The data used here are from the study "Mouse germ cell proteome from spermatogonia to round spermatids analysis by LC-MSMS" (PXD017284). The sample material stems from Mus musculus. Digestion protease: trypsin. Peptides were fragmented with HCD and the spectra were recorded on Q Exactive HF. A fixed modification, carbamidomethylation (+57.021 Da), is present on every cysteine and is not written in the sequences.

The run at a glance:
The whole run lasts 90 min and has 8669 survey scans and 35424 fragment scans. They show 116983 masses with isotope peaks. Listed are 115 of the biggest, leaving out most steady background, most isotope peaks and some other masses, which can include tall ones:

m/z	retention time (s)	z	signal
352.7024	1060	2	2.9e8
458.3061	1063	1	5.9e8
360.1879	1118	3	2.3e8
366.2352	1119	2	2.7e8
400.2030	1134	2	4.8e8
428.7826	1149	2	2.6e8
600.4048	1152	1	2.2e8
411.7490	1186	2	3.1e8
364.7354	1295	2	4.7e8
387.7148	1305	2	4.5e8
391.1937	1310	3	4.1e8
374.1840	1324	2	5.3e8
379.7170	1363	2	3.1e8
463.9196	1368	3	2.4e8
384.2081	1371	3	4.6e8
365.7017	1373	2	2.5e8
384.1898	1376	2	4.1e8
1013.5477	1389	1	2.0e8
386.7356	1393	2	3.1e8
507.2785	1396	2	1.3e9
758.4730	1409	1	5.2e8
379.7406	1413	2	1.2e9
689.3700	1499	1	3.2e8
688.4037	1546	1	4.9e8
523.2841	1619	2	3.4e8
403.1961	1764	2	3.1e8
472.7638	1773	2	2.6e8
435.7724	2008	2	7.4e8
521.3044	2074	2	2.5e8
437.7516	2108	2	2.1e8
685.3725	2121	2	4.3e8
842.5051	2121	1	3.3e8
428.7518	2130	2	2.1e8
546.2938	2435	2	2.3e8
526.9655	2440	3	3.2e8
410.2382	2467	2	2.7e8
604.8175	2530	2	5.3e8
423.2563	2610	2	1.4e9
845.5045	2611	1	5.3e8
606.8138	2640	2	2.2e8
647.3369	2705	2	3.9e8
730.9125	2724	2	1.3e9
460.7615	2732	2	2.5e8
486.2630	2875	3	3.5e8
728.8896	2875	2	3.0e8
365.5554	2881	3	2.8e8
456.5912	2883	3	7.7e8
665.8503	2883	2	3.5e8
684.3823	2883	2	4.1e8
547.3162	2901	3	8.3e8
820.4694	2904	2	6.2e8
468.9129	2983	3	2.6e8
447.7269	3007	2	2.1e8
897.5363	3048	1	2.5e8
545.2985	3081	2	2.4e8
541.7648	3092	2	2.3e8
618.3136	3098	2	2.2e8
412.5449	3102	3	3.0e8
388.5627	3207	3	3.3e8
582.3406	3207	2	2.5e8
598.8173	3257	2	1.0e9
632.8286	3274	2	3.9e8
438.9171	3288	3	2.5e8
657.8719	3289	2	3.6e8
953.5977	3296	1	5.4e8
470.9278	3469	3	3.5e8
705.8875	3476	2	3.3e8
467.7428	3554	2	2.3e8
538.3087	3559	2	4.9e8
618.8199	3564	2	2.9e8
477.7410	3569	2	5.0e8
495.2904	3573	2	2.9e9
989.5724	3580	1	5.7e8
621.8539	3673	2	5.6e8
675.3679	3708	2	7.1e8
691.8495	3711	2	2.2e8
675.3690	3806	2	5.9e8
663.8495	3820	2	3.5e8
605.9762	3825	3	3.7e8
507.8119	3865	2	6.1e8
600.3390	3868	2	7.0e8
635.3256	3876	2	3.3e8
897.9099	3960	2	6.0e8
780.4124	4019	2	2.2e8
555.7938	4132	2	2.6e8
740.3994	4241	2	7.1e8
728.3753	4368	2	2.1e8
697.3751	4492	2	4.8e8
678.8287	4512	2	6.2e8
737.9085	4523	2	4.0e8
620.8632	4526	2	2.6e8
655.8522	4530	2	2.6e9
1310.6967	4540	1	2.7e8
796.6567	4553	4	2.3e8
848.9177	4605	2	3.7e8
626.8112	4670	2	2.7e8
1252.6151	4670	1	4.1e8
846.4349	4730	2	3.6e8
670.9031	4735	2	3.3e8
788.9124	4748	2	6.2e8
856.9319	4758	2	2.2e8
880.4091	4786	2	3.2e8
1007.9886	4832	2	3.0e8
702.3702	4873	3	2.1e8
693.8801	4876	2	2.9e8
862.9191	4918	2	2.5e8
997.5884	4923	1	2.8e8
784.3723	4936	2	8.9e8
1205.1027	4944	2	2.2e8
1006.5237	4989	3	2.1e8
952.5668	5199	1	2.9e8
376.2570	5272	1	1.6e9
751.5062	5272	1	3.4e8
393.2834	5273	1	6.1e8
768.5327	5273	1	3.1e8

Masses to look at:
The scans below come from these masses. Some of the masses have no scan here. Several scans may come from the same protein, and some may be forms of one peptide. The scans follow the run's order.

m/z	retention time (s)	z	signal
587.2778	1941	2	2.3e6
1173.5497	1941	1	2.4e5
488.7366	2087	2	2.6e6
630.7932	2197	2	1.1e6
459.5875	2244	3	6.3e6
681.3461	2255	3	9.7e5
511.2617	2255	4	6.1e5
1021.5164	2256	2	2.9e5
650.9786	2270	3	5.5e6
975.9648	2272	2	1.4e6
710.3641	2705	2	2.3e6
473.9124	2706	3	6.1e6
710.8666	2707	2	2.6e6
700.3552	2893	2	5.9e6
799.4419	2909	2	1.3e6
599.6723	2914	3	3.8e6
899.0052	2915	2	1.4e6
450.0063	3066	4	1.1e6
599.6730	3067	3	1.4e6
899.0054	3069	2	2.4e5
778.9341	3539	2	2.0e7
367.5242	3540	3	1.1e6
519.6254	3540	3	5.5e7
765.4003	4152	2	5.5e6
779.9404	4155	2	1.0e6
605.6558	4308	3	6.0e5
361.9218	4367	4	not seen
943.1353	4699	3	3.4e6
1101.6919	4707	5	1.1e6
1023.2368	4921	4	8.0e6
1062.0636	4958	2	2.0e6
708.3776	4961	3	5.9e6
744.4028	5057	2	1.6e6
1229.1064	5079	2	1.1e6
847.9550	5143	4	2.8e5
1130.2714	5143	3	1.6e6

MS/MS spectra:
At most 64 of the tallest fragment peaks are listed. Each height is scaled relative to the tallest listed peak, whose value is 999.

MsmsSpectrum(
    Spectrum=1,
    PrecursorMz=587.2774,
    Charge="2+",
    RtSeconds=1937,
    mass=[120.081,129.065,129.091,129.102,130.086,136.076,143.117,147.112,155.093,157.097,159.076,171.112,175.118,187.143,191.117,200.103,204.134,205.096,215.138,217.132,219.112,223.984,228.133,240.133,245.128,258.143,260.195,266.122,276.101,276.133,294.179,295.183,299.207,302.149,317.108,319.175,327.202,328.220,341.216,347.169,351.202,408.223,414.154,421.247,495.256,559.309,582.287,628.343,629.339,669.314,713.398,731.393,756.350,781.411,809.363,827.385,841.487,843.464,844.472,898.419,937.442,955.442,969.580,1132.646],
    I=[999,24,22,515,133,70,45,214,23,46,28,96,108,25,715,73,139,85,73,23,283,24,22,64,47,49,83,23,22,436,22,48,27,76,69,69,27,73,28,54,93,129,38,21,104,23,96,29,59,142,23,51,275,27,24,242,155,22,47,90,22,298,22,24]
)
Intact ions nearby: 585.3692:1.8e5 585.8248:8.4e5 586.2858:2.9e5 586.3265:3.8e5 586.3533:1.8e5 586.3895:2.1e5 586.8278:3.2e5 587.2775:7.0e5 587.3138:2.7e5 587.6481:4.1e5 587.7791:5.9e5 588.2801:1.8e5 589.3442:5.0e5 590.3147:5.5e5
Fragment assignments: 120.081: imm(F), 191.117: a2, 129.102: y1-H2O, 276.133: b3, 955.442: y11, 219.112: b2, 756.350: y8, 827.385: y9, 147.112: y1, 669.314: y7, 204.134: y2, 130.086: y1-NH3, 408.223: y4, 495.256: y5, 582.287: y6, 351.202: y3, 898.419: y10, 205.096: FG internal, 200.103: GAA internal, 319.175: a4, 347.169: b4, 159.076: AS internal, 129.065: GA internal, 937.442: y11-H2O
Assignment: AFGAASSSSGFGK (very strong)
Protein: ATP-dependent RNA helicase DDX42 (Ddx42, Q810A7)

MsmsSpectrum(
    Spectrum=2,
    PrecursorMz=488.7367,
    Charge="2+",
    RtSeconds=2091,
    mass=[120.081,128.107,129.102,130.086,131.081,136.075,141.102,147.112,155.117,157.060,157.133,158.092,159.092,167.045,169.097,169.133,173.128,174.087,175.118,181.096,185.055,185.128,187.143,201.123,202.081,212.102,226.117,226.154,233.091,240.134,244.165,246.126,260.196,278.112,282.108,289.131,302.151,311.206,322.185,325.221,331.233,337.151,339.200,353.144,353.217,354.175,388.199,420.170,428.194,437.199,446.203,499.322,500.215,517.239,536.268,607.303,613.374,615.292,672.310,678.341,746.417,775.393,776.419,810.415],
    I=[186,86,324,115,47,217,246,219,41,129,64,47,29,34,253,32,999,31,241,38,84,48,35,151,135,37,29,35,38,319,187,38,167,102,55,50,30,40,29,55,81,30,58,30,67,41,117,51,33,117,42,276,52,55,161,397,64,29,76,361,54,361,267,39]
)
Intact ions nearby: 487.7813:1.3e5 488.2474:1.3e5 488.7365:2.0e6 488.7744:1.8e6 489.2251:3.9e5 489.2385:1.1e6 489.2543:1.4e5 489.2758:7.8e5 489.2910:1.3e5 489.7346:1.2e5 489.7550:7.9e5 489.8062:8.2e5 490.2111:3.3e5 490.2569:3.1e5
Fragment assignments: 607.303: y5, 678.341: y6, 775.393: y7, 240.134: PAA internal, 175.118: y1, 536.268: y4, 202.081: b2, 388.199: y7++, 437.199: y3, 185.055: b2-NH3, 339.200: PAAV internal, 282.108: b3-NH3, 420.170: y3-NH3, 289.131: y2-NH3, 158.092: y1-NH3, 354.175: NPAA internal, 174.087: a2, 353.144: b4-NH3, 302.151: AVM internal
Assignment: SNPAAVMMR (very strong)
Protein: ATPase family AAA domain-containing protein 5 (Atad5, Q4QY64)

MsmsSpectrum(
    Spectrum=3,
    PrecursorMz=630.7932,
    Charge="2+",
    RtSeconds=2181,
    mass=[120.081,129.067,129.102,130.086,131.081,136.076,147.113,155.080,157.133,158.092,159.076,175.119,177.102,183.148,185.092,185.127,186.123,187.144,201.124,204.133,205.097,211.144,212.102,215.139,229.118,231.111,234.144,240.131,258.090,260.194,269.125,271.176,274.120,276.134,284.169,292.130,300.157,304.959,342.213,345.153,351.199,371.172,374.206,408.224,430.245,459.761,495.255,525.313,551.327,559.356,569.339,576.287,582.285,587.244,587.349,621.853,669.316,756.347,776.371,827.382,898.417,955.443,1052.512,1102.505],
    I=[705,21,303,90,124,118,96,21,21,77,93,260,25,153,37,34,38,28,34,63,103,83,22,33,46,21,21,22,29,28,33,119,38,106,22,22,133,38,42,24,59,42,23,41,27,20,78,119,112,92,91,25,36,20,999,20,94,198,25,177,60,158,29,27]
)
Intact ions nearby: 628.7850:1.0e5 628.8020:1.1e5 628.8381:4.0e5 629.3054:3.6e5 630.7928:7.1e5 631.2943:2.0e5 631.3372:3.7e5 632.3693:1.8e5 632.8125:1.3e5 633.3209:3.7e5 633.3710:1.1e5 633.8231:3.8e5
Against scan 1, the neutral mass is about 87.03 Da heavier. Shared peaks include that scan's y4, y5, y6, y7, y8, y9, y10 and y11.
Fragment assignments: 120.081: imm(F), 129.102: y1-H2O, 756.347: y8, 827.382: y9, 955.443: y11, 131.081: a2, 276.134: AFG internal, 147.113: y1, 669.316: y7, 159.076: b2, 130.086: y1-NH3, 495.255: y5, 204.133: y2, 898.417: y10, 351.199: y3, 408.224: y4, 186.123: y2-H2O, 582.285: y6, 1102.505: y12, 345.153: b4-H2O, 292.130: SGF internal
Assignment: SAFGAASSSSGFGK (very strong)
Protein: ATP-dependent RNA helicase DDX42 (Ddx42, Q810A7)

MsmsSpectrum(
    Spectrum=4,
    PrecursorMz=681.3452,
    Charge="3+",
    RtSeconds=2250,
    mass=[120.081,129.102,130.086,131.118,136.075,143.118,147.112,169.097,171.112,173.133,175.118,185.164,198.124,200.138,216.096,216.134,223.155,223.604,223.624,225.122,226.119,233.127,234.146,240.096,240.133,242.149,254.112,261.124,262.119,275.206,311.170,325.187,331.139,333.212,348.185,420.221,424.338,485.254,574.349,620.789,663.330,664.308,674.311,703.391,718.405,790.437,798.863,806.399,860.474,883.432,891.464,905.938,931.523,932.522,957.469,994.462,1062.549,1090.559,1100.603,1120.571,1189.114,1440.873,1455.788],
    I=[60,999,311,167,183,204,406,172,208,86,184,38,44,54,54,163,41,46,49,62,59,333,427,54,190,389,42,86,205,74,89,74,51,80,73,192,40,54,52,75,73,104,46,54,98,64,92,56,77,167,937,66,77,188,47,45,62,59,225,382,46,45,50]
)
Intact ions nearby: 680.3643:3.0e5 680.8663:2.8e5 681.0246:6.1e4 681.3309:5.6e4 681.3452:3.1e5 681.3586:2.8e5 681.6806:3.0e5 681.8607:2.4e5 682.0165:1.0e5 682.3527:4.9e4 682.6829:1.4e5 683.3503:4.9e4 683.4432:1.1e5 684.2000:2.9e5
Fragment assignments: 129.102: y1-H2O, 234.146: y2, 147.112: y1, 130.086: y1-NH3, 216.134: b2, 798.863: b14++, 333.212: y3, 620.789: b11++, 1090.559: y9, 806.399: y14++, 703.391: y6, 574.349: y5, 957.469: y17++, 198.124: b2-H2O
Assignment: KSQSPSISHCQVEQLVSK (very strong)
Protein: HORMA domain-containing protein 1 (Hormad1, Q9D5T7)

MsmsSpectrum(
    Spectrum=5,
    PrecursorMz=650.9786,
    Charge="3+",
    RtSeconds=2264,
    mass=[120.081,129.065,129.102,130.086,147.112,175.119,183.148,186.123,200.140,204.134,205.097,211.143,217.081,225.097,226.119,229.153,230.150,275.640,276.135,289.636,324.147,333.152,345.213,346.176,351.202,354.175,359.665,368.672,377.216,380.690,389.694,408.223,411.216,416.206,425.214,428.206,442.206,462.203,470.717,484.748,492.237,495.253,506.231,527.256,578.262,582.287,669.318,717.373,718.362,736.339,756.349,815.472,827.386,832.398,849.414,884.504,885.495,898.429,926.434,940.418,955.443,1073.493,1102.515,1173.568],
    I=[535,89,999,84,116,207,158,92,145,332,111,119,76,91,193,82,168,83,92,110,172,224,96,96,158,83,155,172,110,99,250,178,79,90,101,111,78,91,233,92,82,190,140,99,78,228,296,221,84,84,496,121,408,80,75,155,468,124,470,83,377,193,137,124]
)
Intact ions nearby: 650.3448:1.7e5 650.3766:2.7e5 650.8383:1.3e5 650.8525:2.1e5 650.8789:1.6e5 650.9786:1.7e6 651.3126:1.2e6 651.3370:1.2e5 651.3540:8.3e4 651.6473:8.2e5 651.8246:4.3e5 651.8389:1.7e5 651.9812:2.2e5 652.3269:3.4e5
Relative to scan 3, this peptide measures about 690.34 Da heavier. Recurring here: that scan's y5, y6, y7, y8, y9, y10, y11 and y12. Shifted by that mass: that scan's b2 to 849.414 (b8 here).
Fragment assignments: 129.102: y1-H2O, 120.081: imm(F), 756.349: y8, 827.386: y9, 955.443: y11, 204.134: y2, 669.318: y7, 389.694: b7++, 582.287: y6, 226.119: PQ internal, 495.253: y5, 408.223: y4, 351.202: y3, 183.148: a2, 1102.515: y12, 898.429: y10, 211.143: b2, 147.112: y1, 205.097: FG internal, 425.214: b8++, 527.256: b10++, 380.690: b7-H2O++, 346.176: b6++, 276.135: AFG internal, 186.123: y2-H2O, 225.097: SH internal, 416.206: b8-H2O++, 129.065: GA internal, 130.086: y1-NH3, 354.175: PQQ internal, 832.398: b8-NH3, 578.262: PQQSH internal, 849.414: b8
Assignment: LPQQSHSAFGAASSSSGFGK (very strong)
Protein: ATP-dependent RNA helicase DDX42 (Ddx42, Q810A7)

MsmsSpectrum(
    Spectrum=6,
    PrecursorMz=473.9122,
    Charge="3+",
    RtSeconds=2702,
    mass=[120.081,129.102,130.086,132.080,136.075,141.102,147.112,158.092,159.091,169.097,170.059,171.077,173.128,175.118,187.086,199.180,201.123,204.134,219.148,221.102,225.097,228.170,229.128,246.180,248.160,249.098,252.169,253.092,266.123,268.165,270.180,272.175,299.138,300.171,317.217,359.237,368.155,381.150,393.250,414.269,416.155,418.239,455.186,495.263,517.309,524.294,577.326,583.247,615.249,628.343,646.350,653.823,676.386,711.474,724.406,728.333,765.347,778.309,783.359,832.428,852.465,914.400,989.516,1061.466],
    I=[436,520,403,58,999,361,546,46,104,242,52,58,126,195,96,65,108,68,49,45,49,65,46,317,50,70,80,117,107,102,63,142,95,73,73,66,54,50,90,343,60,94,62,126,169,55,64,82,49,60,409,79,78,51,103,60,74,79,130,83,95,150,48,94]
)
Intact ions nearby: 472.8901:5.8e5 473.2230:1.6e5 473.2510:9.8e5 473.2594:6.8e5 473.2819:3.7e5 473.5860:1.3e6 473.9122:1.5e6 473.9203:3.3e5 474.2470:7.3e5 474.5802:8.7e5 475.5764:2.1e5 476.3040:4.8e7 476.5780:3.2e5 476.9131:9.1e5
Fragment assignments: 147.112: y1, 129.102: y1-H2O, 120.081: imm(F), 130.086: y1-NH3, 246.180: y2, 783.359: b7, 495.263: y8++, 173.128: a2, 201.123: b2, 724.406: y6, 852.465: y7, 393.250: y3, 653.823: y11++, 765.347: b7-H2O, 228.170: y2-H2O, 455.186: STEH internal, 524.294: y4, 368.155: TEH internal, 989.516: y8
Assignment: ISTEHQSLMFVK (very strong)
Protein: HORMA domain-containing protein 1 (Hormad1, Q9D5T7)

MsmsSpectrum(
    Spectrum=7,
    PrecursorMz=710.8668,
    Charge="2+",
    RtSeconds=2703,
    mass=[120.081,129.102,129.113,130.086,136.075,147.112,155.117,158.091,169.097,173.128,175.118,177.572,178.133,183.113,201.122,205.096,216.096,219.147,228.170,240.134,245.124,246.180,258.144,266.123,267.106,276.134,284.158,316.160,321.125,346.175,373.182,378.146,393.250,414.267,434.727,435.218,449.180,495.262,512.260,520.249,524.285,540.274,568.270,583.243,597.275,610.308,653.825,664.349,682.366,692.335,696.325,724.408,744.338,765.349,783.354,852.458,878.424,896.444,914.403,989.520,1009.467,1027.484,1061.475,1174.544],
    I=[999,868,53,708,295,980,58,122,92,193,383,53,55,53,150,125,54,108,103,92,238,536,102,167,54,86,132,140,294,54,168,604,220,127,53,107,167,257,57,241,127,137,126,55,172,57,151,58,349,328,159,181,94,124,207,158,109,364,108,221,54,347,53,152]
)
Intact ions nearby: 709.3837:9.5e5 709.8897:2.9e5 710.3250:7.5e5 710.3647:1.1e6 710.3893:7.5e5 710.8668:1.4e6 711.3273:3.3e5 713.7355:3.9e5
Fragment assignments: 120.081: imm(F), 147.112: y1, 129.102: y1-H2O, 130.086: y1-NH3, 246.180: y2, 896.444: b8, 1027.484: b9, 495.262: y8++, 989.520: y8, 393.250: y3, 783.354: b7, 173.128: a2, 724.408: y6, 266.123: HQ internal, 696.325: b6, 852.458: y7, 1174.544: b10, 653.825: y11++, 201.122: b2, 540.274: a5, 284.158: b3-H2O, 524.285: y4, 568.270: b5, 765.349: b7-H2O, 878.424: b8-H2O, 228.170: y2-H2O, 610.308: y10++, 1009.467: b9-H2O, 216.096: QS internal, 267.106: EH internal, 183.113: b2-H2O
Assignment: ISTEHQSLMFVK as its M+1 isotope (very strong)
Protein: HORMA domain-containing protein 1 (Hormad1, Q9D5T7)

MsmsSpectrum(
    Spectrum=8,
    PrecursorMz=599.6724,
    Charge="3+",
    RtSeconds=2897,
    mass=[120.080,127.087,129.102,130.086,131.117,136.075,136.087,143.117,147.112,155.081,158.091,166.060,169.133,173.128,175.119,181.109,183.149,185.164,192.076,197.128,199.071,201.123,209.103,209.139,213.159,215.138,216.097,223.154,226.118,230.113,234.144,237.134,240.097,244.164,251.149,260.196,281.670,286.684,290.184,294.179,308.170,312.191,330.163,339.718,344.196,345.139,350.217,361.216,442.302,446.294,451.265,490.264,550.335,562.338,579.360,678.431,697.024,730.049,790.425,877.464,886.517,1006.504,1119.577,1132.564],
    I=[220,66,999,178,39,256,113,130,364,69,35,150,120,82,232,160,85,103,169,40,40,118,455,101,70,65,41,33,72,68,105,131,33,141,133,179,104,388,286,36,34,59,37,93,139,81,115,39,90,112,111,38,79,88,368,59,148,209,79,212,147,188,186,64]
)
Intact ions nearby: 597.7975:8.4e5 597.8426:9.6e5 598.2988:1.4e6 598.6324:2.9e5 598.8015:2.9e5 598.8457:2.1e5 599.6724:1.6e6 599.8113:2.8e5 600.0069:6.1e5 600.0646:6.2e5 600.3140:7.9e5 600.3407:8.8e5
Fragment assignments: 129.102: y1-H2O, 579.360: b5, 147.112: y1, 290.184: b5++, 877.464: y8, 1006.504: y9, 1119.577: y10, 260.196: y2, 130.086: y1-NH3, 350.217: VLH internal, 446.294: y4, 451.265: TVLH internal, 281.670: b5-NH3++, 339.718: b6++, 442.302: b4, 562.338: b5-NH3, 345.139: SQE internal, 790.425: y7, 215.138: y4-NH3++, 312.191: b3-NH3, 678.431: b6, 330.163: LES internal
Assignment: KTVLHVLESSQESVLK (very strong)
Protein: HORMA domain-containing protein 1 (Hormad1, Q9D5T7)

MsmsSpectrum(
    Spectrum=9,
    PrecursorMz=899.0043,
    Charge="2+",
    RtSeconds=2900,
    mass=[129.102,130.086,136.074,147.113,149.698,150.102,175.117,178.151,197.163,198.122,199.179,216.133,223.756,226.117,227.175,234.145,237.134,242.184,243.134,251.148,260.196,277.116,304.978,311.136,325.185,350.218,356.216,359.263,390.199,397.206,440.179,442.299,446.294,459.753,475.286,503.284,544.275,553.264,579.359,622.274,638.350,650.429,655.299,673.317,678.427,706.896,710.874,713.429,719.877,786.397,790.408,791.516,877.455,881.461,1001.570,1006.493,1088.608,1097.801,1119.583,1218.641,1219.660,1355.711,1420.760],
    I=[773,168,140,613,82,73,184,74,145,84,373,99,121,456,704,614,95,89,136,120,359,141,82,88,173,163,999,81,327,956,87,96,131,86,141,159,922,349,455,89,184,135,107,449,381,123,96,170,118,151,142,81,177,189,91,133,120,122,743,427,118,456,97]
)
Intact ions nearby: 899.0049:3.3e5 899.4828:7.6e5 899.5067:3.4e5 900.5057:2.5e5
Same neutral mass as scan 8, in a different charge state and at about the same time. Shared peaks include scan 8's b5, b6, y1, y2, y4, y8, y9 and y10.
Fragment assignments: 129.102: y1-H2O, 1119.583: y10, 147.113: y1, 1355.711: y12, 579.359: b5, 1218.641: y11, 678.427: b6, 260.196: y2, 877.455: y8, 130.086: y1-NH3, 350.218: VLH internal, 650.429: a6, 1006.493: y9, 446.294: y4, 719.877: b13++, 442.299: b4, 710.874: b13-H2O++, 242.184: y2-H2O, 791.516: b7, 359.263: y3
Assignment: KTVLHVLESSQESVLK (very strong)
Protein: HORMA domain-containing protein 1 (Hormad1, Q9D5T7)

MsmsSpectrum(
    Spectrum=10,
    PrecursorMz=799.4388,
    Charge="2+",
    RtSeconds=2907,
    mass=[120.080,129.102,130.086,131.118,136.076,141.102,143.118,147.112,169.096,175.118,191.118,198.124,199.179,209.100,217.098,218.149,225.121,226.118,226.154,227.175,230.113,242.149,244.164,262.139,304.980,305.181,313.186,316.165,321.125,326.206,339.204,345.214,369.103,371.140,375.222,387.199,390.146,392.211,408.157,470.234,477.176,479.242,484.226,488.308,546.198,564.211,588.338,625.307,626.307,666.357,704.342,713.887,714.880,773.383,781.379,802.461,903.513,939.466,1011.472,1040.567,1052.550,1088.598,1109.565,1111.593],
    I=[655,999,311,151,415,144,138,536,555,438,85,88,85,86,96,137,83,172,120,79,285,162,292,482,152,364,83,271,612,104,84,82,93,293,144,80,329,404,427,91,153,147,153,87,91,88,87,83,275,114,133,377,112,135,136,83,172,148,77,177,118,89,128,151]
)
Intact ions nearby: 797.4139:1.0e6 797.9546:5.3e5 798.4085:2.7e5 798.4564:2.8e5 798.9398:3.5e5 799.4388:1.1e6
Fragment assignments: -
Assignment: unknown

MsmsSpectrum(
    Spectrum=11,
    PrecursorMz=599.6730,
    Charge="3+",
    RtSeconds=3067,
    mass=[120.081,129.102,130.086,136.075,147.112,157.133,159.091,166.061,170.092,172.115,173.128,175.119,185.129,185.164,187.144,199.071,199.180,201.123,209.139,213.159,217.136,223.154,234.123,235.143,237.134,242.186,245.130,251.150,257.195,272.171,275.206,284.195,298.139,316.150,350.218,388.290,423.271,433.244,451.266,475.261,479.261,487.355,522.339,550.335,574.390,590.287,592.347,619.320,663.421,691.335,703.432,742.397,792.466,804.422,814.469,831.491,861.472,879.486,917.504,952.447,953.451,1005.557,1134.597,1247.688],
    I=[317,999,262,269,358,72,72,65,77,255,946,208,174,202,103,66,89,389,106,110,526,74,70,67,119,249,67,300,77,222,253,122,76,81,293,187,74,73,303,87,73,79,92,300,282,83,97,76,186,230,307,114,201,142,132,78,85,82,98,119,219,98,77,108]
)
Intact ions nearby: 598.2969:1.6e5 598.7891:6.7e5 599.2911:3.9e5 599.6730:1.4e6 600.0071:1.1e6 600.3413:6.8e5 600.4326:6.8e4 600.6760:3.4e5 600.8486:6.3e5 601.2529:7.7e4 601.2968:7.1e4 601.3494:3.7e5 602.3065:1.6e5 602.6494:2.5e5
Fragment assignments: 129.102: y1-H2O, 173.128: a2, 201.123: b2, 147.112: y1, 703.432: y6, 451.266: b4, 251.150: LH internal, 550.335: b5, 350.218: VLH internal, 574.390: y5, 130.086: y1-NH3, 275.206: y2, 242.186: LK internal, 185.164: VL-CO internal, 792.466: b7, 388.290: y3, 663.421: b6, 814.469: y7-NH3, 237.134: HV internal, 742.397: y13++, 213.159: VL internal, 1247.688: y11, 209.139: HV-CO internal, 1005.557: y9, 522.339: a5, 861.472: b8-H2O, 879.486: b8, 316.150: ESV internal, 487.355: y4, 831.491: y7, 1134.597: y10, 257.195: y2-H2O, 298.139: ESV-H2O internal, 223.154: LH-CO internal, 423.271: a4, 479.261: HVLE internal
Assignment: TVLHVLESSQESVLKK (very strong)
Protein: HORMA domain-containing protein 1 (Hormad1, Q9D5T7)

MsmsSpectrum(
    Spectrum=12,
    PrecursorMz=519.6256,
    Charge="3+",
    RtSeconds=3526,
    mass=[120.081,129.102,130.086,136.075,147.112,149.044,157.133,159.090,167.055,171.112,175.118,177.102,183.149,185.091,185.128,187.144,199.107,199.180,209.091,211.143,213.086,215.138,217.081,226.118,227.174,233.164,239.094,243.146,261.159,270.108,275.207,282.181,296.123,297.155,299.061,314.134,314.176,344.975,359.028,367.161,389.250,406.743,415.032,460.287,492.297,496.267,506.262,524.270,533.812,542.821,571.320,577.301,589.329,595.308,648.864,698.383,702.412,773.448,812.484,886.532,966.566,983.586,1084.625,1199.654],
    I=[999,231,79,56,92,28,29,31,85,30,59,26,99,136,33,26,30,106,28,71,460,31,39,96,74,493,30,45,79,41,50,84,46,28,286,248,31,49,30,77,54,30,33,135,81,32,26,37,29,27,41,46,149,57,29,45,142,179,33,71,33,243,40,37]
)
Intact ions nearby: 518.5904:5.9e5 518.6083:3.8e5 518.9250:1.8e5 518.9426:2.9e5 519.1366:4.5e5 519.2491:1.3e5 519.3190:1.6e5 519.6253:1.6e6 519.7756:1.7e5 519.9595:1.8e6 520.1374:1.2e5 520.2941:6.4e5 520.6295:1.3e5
Fragment assignments: 120.081: imm(F), 233.164: a2, 213.086: PD internal, 314.134: PDT internal, 983.586: y9, 129.102: y1-H2O, 773.448: y7, 589.329: y5, 702.412: y6, 185.091: PD-CO internal, 460.287: y4, 183.149: PL-CO internal, 147.112: y1, 282.181: PLA internal, 492.297: y9++, 130.086: y1-NH3, 261.159: b2, 886.532: y8, 211.143: PL internal, 595.308: PDTPLA internal, 389.250: y3, 275.207: y2, 296.123: PDT-H2O internal, 243.146: b2-H2O, 571.320: y5-H2O, 1084.625: y10, 217.081: DT internal, 524.270: PDTPL internal, 1199.654: y11, 185.128: LA internal, 966.566: y9-NH3, 171.112: TP-CO internal, 199.107: TP internal, 157.133: LA-CO internal, 533.812: y10-H2O++, 648.864: y12++, 542.821: y10++
Assignment: LFPDTPLALEANKK (very strong)
Protein: Interleukin enhancer-binding factor 3 (Ilf3, Q9Z1X4)

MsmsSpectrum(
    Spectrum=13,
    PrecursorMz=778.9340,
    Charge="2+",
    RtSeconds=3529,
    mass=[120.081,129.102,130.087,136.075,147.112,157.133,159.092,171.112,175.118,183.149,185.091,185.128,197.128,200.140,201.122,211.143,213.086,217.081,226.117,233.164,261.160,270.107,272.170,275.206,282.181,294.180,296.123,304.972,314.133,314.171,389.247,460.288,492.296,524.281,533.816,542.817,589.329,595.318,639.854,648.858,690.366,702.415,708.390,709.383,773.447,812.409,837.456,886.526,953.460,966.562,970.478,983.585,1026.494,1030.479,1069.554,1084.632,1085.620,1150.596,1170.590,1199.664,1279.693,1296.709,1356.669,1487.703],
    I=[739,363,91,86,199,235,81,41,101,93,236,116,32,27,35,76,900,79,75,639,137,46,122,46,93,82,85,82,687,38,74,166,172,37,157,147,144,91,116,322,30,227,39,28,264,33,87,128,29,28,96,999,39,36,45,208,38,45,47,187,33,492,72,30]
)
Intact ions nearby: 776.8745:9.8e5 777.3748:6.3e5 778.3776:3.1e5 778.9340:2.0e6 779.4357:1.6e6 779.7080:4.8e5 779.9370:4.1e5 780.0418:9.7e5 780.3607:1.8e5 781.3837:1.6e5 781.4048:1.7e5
Same neutral mass as scan 12, in a different charge state and at about the same time. Recurring here: that scan's y7, y8, y9, y9++, y10, y10++, y11 and y12++.
Fragment assignments: 983.585: y9, 213.086: PD internal, 120.081: imm(F), 314.133: PDT internal, 233.164: a2, 1296.709: y12, 129.102: y1-H2O, 648.858: y12++, 773.447: y7, 185.091: PD-CO internal, 702.415: y6, 1084.632: y10, 147.112: y1, 1199.664: y11, 492.296: y9++, 460.288: y4, 533.816: y10-H2O++, 542.817: y10++, 589.329: y5, 261.160: b2, 886.526: y8, 639.854: y12-H2O++, 183.149: PL-CO internal, 282.181: PLA internal, 130.087: y1-NH3, 837.456: b8-H2O, 296.123: PDT-H2O internal, 217.081: DT internal, 211.143: PL internal, 389.247: y3, 275.206: y2, 1150.596: b11-H2O, 1279.693: y12-NH3, 966.562: y9-NH3
Assignment: LFPDTPLALEANKK (very strong)
Protein: Interleukin enhancer-binding factor 3 (Ilf3, Q9Z1X4)
Probably mixed in: AIEEGVNHMWTVSAFQQHPR (3+, m/z 779.71): 175.118: y1, 185.128: b2, 272.170: y2, 314.171: b3, 812.409: y6, 970.478: y8, 1069.554: y9, 1170.590: y10, 1356.669: y11

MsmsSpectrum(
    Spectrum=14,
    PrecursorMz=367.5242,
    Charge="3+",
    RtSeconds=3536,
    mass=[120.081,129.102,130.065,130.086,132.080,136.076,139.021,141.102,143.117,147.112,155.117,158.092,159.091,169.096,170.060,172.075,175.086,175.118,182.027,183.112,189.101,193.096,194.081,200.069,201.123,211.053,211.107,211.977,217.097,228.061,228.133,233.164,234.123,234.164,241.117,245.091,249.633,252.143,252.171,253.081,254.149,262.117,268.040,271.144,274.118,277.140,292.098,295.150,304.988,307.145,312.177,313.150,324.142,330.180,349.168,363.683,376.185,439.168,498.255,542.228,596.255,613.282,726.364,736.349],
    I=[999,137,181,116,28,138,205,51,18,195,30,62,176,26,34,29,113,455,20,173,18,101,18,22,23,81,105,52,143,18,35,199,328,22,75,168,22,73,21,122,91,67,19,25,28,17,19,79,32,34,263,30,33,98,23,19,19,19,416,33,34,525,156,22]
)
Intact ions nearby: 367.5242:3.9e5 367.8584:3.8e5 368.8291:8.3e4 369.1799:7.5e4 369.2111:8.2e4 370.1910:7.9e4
Fragment assignments: 120.081: imm(F), 613.282: y4, 175.118: y1, 498.255: y3, 234.123: NF-CO internal, 312.177: y2, 159.091: imm(W), 726.364: y5, 211.107: b2-NH3, 295.150: y2-NH3, 241.117: y3-NH3++, 262.117: NF internal, 158.092: y1-NH3, 228.133: b2, 307.145: y4++, 596.255: y4-NH3, 324.142: WH internal, 249.633: y3++, 363.683: y5++, 439.168: DWH internal, 376.185: FID internal
Assignment: LNFIDWHR (very strong)
Protein: Centrosomal protein POC5 (Poc5, Q9DBS8)

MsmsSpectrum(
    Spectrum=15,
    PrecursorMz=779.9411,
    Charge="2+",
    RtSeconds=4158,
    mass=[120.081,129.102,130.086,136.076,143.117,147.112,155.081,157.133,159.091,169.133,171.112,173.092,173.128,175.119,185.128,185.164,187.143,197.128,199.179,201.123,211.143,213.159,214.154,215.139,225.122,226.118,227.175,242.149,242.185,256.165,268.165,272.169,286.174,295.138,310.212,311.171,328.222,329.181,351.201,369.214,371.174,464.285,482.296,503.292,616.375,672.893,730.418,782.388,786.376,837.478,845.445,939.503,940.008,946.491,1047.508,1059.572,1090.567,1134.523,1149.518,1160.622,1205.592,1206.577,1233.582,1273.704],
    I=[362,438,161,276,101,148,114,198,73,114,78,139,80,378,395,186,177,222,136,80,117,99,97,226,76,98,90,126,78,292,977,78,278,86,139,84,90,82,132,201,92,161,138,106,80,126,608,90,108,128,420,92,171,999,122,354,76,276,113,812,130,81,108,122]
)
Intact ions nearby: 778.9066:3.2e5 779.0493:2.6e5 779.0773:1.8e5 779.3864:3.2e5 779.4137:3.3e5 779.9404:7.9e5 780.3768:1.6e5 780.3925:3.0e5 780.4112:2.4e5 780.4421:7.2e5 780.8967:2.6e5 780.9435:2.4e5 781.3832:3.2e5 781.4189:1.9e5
Fragment assignments: 946.491: y9, 268.165: b3-H2O, 1160.622: y11, 730.418: y7, 845.445: y8, 185.128: IA internal, 175.119: y1, 1059.572: y10, 286.174: b3, 215.139: TL internal, 197.128: TL-H2O internal, 157.133: IA-CO internal, 187.143: TL-CO internal, 310.212: TLI-H2O internal, 173.092: b2, 482.296: b5-H2O, 199.179: LI-CO internal, 1273.704: y12, 155.081: b2-H2O, 503.292: y5, 143.117: IG-CO internal, 328.222: TLI internal, 227.175: LI internal, 329.181: GSIA internal, 201.123: SI internal, 173.128: SI-CO internal, 616.375: y6, 171.112: IG internal
Assignment: ATLITITN(+0.98)NIGSIAR (very strong)
Protein: Pantothenate kinase 2, mitochondrial (Pank2, Q7M753)

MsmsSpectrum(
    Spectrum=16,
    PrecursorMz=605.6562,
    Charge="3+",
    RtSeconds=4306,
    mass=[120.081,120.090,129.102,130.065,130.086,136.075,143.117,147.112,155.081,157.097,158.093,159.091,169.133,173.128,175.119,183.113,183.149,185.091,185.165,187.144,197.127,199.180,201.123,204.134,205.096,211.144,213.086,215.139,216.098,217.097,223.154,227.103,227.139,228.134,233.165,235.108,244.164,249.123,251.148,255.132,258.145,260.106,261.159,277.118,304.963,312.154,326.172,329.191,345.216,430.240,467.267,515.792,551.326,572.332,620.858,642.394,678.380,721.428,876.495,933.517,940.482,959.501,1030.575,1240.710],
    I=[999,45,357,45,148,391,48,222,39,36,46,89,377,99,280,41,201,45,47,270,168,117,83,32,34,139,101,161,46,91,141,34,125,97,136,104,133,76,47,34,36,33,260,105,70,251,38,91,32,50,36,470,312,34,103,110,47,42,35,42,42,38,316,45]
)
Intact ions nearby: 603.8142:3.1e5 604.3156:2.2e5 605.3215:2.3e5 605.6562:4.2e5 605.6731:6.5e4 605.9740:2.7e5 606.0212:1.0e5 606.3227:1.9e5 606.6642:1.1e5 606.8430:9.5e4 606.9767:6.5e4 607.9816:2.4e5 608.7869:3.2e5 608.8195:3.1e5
Fragment assignments: 120.081: imm(F), 515.792: y10++, 1030.575: y10, 175.119: y1, 312.154: DPV internal, 642.394: y6, 235.108: a2, 620.858: y12++, 329.191: y3, 430.240: y8-NH3++, 678.380: y13++, 158.093: y1-NH3, 1240.710: y12, 933.517: y9, 326.172: DPL internal, 467.267: y9++, 876.495: y8, 572.332: y11++
Assignment: FDPVDPLPGPHSLLPGR as its M+1 isotope (very strong)
Protein: F-box only protein 7 (Fbxo7, Q3U7U3)

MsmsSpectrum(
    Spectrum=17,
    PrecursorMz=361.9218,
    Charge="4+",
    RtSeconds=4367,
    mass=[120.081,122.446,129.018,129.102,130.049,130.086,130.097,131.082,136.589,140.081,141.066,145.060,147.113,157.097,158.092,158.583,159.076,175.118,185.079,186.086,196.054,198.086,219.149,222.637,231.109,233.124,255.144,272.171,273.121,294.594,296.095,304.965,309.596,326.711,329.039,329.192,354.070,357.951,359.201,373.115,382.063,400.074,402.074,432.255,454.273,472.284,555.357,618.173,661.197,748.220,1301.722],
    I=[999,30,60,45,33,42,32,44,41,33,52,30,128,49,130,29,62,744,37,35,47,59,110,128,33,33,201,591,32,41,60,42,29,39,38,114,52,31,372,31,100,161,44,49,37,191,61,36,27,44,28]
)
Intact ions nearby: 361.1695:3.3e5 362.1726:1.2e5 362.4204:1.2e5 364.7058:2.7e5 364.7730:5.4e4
Fragment assignments: -
Assignment: no reliable match

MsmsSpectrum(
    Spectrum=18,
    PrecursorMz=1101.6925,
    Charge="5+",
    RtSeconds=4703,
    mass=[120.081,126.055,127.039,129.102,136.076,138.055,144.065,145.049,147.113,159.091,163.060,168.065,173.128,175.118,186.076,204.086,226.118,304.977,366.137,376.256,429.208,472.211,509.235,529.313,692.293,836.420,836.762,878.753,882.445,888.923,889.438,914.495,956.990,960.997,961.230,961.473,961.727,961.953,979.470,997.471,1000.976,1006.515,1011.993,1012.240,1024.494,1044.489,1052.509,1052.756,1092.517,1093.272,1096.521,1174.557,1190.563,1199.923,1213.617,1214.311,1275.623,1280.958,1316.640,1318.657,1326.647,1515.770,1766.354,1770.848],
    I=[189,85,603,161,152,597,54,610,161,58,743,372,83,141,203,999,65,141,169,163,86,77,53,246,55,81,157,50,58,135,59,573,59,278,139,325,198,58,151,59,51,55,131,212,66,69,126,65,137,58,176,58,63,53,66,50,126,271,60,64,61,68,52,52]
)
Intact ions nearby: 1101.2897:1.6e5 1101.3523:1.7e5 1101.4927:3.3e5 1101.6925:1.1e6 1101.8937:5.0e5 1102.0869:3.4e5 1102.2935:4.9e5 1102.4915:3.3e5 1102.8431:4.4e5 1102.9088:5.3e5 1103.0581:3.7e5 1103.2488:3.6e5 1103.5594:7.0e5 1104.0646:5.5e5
Fragment assignments: -
Assignment: unknown

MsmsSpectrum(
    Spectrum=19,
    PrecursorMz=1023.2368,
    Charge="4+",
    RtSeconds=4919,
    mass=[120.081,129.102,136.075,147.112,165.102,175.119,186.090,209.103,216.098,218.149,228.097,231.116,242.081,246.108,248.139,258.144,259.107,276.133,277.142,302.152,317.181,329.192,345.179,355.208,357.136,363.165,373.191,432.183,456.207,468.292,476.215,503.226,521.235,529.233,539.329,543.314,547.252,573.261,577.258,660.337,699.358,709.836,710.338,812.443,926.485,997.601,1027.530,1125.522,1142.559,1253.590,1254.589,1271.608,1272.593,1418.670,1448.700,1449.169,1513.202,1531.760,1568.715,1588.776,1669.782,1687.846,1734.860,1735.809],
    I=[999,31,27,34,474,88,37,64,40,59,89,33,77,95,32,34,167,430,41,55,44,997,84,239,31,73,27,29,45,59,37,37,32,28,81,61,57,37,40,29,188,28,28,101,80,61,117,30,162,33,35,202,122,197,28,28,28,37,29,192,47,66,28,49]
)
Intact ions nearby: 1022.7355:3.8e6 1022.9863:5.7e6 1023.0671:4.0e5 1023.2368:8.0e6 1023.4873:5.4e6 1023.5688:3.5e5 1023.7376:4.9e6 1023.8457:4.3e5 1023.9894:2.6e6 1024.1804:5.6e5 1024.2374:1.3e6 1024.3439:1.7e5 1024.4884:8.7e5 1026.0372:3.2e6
Fragment assignments: 120.081: imm(F), 276.133: FQ internal, 355.208: y3, 1271.608: y11, 1418.670: y12, 1588.776: y14, 699.358: y6, 1142.559: y10, 1027.530: y9, 812.443: y7, 246.108: SSA internal, 228.097: SSA-H2O internal, 345.179: SSAV internal, 539.329: y5, 926.485: y8, 363.165: FQS internal, 1687.846: y15, 209.103: HA internal, 218.149: y2, 468.292: y4, 216.098: QS internal, 1531.760: y13, 1254.589: y11-H2O isotope, 147.112: y1, 258.144: SAV internal, 1253.590: y11-H2O, 248.139: FQ-CO internal, 129.102: y1-H2O, 710.338: y12++ isotope, 709.836: y12++, 136.075: imm(Y)
Assignment: TDLRFQSSAVM(+15.99)ALQ(+0.98)EACEAYLVGLFEDTNLCAIHAK as its M+1 isotope (weak); else TDLRFQ(+0.98)SSAVM(+15.99)ALQEACEAYLVGLFEDTNLCAIHAK as its M+1 isotope (very weak); else TDLRFQSSAVM(+15.99)ALQEACEAYLVGLFEDTNLCAIHAK as its M+2 isotope (very weak)
Either deamidation, or the instrument picked a heavier isotope.
Protein: Histone H3.1 (H3c1, P68433)

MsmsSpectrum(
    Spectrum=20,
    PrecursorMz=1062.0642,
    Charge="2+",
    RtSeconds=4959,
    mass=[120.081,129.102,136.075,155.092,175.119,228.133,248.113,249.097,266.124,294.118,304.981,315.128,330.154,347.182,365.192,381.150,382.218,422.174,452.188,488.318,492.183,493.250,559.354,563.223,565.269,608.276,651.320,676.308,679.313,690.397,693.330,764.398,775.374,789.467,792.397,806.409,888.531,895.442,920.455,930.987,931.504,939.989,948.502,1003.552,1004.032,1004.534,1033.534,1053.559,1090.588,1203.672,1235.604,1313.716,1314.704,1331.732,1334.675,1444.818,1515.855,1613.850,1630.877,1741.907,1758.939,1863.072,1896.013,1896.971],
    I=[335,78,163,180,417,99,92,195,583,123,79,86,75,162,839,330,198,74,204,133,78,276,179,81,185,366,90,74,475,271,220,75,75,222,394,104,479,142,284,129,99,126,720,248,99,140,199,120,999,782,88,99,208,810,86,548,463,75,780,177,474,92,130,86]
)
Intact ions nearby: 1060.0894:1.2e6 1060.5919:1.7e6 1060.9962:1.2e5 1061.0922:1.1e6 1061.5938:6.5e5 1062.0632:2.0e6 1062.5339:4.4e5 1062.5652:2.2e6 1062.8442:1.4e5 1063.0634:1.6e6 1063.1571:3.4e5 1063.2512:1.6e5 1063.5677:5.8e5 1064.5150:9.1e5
Fragment assignments: 1090.588: y10, 365.192: b3, 1331.732: y12, 1203.672: y11, 1630.877: y15, 948.502: y17++, 266.124: QH internal, 1444.818: y13, 888.531: y8, 679.313: b6, 1758.939: y16, 1515.855: y14, 175.119: y1, 792.397: b7, 608.276: b5, 381.150: HQD internal, 920.455: b8, 493.250: b4, 690.397: y6, 1003.552: y9, 789.467: y7, 1314.704: y12-NH3, 452.188: HQDA internal, 1033.534: b9, 559.354: y5, 1741.907: y16-NH3, 347.182: b3-H2O, 488.318: y4, 1896.013: y17, 939.989: y17-NH3++, 1053.559: precursor-NH3++, 228.133: b2, 1313.716: y12-H2O, 651.320: a6, 1235.604: b11, 1334.675: b12, 315.128: QDA internal, 1613.850: y15-NH3, 775.374: b7-NH3, 764.398: a7
Assignment: VQHQDALQISDVVMASLLR (very strong)
Protein: Importin subunit beta-1 (Kpnb1, P70168)

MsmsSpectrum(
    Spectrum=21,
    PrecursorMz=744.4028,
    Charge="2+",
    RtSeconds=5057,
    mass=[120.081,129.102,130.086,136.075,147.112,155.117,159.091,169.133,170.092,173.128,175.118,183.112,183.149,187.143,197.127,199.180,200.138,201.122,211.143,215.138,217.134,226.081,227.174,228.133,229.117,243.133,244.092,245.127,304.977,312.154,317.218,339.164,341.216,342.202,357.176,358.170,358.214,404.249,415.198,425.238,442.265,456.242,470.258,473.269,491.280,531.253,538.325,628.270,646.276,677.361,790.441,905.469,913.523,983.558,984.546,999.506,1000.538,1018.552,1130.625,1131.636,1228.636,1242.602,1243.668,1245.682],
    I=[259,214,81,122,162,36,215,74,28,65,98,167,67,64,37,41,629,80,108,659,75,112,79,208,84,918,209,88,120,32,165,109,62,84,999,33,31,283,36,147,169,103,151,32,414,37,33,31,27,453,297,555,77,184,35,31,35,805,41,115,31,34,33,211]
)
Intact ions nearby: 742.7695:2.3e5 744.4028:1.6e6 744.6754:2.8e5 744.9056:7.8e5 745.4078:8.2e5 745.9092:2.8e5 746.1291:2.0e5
Fragment assignments: 357.176: b3, 243.133: b2, 1018.552: y9, 215.138: a2, 200.138: NI-CO internal, 905.469: y8, 677.361: y6, 491.280: y5, 790.441: y7, 404.249: y4, 159.091: imm(W), 129.102: y1-H2O, 1245.682: y11, 244.092: EN internal, 228.133: NI internal, 442.265: a4, 317.218: y3, 147.112: y1, 470.258: b4, 1131.636: y10, 226.081: EN-H2O internal, 339.164: b3-H2O, 456.242: NILD internal, 229.117: LD internal, 342.202: ILD internal, 130.086: y1-NH3, 201.122: LD-CO internal, 227.174: IL internal, 341.216: NIL internal, 199.180: IL-CO internal, 415.198: DIW internal, 1000.538: y9-H2O, 473.269: y5-H2O
Assignment: LENILDIWSSGLK (very strong)
Protein: Centrosomal protein POC5 (Poc5, Q9DBS8)

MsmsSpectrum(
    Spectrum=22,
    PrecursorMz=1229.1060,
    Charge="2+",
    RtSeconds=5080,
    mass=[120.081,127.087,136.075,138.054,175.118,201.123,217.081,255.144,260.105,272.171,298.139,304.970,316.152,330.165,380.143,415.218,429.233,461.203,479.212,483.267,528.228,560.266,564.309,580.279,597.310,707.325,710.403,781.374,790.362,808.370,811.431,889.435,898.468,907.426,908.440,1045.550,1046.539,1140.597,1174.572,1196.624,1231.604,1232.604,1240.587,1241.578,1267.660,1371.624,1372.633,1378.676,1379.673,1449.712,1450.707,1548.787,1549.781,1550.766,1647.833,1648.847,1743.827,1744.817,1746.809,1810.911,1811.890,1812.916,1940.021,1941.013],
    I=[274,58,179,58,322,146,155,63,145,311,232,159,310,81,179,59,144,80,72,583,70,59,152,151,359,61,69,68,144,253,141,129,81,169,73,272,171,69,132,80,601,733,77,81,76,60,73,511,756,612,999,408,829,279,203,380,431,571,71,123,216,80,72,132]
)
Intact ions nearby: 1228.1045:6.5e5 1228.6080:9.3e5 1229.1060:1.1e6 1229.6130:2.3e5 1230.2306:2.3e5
Fragment assignments: 1450.707: y13 isotope, 1549.781: y14 isotope, 1379.673: y12 isotope, 1232.604: y11 isotope, 1449.712: y13, 1231.604: y11, 483.267: y4, 1378.676: y12, 1548.787: y14, 1648.847: y15 isotope, 597.310: y5, 175.118: y1, 272.171: y2, 316.152: b3, 120.081: imm(F), 1045.550: y9, 808.370: b7, 298.139: b3-H2O, 1647.833: y15, 136.075: imm(Y), 380.143: SEY internal, 907.426: b8, 217.081: TD internal, 580.279: y5-NH3, 201.123: b2, 429.233: b4, 790.362: b7-H2O, 811.431: y7, 1174.572: y10, 889.435: b8-H2O, 1810.911: y16, 330.165: TDL internal, 898.468: y8, 479.212: SEYV internal, 710.403: y6, 255.144: y2-NH3
Assignment: VTDLSEYVVAFGEFSTLNPNPR as its M+2 isotope (very strong)
Protein: ATPase family AAA domain-containing protein 5 (Atad5, Q4QY64)

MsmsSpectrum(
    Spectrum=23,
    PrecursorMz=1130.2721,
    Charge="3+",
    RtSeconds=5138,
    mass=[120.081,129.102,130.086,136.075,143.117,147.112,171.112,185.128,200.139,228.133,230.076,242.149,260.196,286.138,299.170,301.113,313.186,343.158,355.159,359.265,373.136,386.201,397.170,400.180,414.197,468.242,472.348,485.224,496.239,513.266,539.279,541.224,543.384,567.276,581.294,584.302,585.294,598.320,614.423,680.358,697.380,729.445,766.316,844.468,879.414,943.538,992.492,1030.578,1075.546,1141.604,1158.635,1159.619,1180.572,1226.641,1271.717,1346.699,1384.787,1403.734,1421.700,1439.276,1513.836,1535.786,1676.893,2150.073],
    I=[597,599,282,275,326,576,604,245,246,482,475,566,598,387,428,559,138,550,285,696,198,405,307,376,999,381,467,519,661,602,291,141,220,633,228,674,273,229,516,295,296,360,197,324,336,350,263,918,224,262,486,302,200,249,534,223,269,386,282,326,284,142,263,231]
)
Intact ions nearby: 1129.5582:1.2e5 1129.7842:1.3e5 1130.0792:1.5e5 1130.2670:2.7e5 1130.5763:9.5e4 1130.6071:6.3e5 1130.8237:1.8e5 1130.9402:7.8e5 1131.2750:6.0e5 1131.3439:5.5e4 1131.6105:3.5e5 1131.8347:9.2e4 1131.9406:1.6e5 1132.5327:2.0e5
Fragment assignments: 414.197: ADNL internal, 1030.578: y10, 359.265: y3, 584.302: b6, 496.239: b5-NH3, 567.276: b6-NH3, 171.112: b2, 513.266: b5, 129.102: y1-H2O, 260.196: y2, 147.112: y1, 242.149: IQ internal, 301.113: ADN internal, 343.158: DNL internal, 1271.717: y12, 614.423: y6, 1158.635: y11, 228.133: NL internal, 230.076: DN internal, 472.348: y4, 299.170: NLA internal, 286.138: b3, 400.180: b4, 729.445: y7, 943.538: y9, 143.117: a2, 844.468: y8, 697.380: b7, 680.358: b7-NH3, 1513.836: y14, 130.086: y1-NH3, 136.075: imm(Y), 1384.787: y13, 1676.893: y15, 1141.604: y11-NH3, 200.139: NL-CO internal, 185.128: LA internal, 1075.546: y19++, 1346.699: y24++, 543.384: y5, 373.136: DDAA internal, 313.186: AIQ internal
Assignment: VADNLAIQLTTVTEDKYEILQSVDDAAIVIK (very strong)
Protein: Interleukin enhancer-binding factor 3 (Ilf3, Q9Z1X4)

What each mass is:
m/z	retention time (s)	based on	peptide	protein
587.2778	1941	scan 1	AFGAASSSSGFGK	Ddx42
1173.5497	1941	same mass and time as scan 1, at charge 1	AFGAASSSSGFGK	Ddx42
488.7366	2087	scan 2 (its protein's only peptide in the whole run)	SNPAAVMMR	Atad5 (rests on one peptide)
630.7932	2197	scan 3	SAFGAASSSSGFGK	Ddx42
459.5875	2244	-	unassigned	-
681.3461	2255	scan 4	KSQSPSISHCQVEQLVSK	Hormad1
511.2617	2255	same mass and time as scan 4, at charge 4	KSQSPSISHCQVEQLVSK	Hormad1
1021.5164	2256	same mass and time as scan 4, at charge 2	KSQSPSISHCQVEQLVSK	Hormad1
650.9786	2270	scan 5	LPQQSHSAFGAASSSSGFGK	Ddx42
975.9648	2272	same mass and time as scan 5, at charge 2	LPQQSHSAFGAASSSSGFGK	Ddx42
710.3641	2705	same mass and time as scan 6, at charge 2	ISTEHQSLMFVK	Hormad1
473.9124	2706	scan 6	ISTEHQSLMFVK	Hormad1
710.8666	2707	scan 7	ISTEHQSLMFVK as its M+1 isotope	Hormad1
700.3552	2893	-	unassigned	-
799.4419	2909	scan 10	unassigned	-
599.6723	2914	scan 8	KTVLHVLESSQESVLK	Hormad1
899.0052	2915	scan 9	KTVLHVLESSQESVLK	Hormad1
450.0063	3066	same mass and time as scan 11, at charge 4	TVLHVLESSQESVLKK	Hormad1
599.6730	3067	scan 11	TVLHVLESSQESVLKK	Hormad1
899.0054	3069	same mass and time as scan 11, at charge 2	TVLHVLESSQESVLKK	Hormad1
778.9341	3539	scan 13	LFPDTPLALEANKK	Ilf3
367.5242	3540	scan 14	LNFIDWHR	Poc5
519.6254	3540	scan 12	LFPDTPLALEANKK	Ilf3
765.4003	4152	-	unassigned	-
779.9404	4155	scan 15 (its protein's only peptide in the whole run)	ATLITITN(+0.98)NIGSIAR	Pank2 (rests on one peptide)
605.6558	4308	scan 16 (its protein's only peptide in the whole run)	FDPVDPLPGPHSLLPGR as its M+1 isotope	Fbxo7 (rests on one peptide)
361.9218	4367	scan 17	unassigned	-
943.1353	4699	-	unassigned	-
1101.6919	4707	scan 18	unassigned	-
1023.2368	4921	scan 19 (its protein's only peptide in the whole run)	TDLRFQSSAVM(+15.99)ALQ(+0.98)EACEAYLVGLFEDTNLCAIHAK as its M+1 isotope (uncertain)	H3c1 (rests on one peptide)
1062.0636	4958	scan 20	VQHQDALQISDVVMASLLR	Kpnb1
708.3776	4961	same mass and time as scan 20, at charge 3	VQHQDALQISDVVMASLLR	Kpnb1
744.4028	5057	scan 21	LENILDIWSSGLK	Poc5
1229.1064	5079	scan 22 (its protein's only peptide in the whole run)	VTDLSEYVVAFGEFSTLNPNPR as its M+2 isotope	Atad5 (rests on one peptide)
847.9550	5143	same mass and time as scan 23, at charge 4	VADNLAIQLTTVTEDKYEILQSVDDAAIVIK	Ilf3
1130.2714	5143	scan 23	VADNLAIQLTTVTEDKYEILQSVDDAAIVIK	Ilf3

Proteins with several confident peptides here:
- Scans 1, 3 and 5: 3 peptides of ATP-dependent RNA helicase DDX42 (Ddx42, Q810A7). These scans cover residues 31-50 of its 929 residues.
- Scans 2 and 22: 2 peptides of ATPase family AAA domain-containing protein 5 (Atad5, Q4QY64). These scans cover residues 887-917 of its 1826 residues.
- Scans 4, 6, 7, 8, 9 and 11: 4 peptides of HORMA domain-containing protein 1 (Hormad1, Q9D5T7). These scans cover residues 21-32, 304-321 and 366-382 of its 392 residues.
- Scans 12, 13 and 23: 2 peptides of Interleukin enhancer-binding factor 3 (Ilf3, Q9Z1X4). These scans cover residues 128-158 and 588-601 of its 898 residues.
- Scans 14 and 21: 2 peptides of Centrosomal protein POC5 (Poc5, Q9DBS8). These scans cover residues 143-155 and 167-174 of its 558 residues.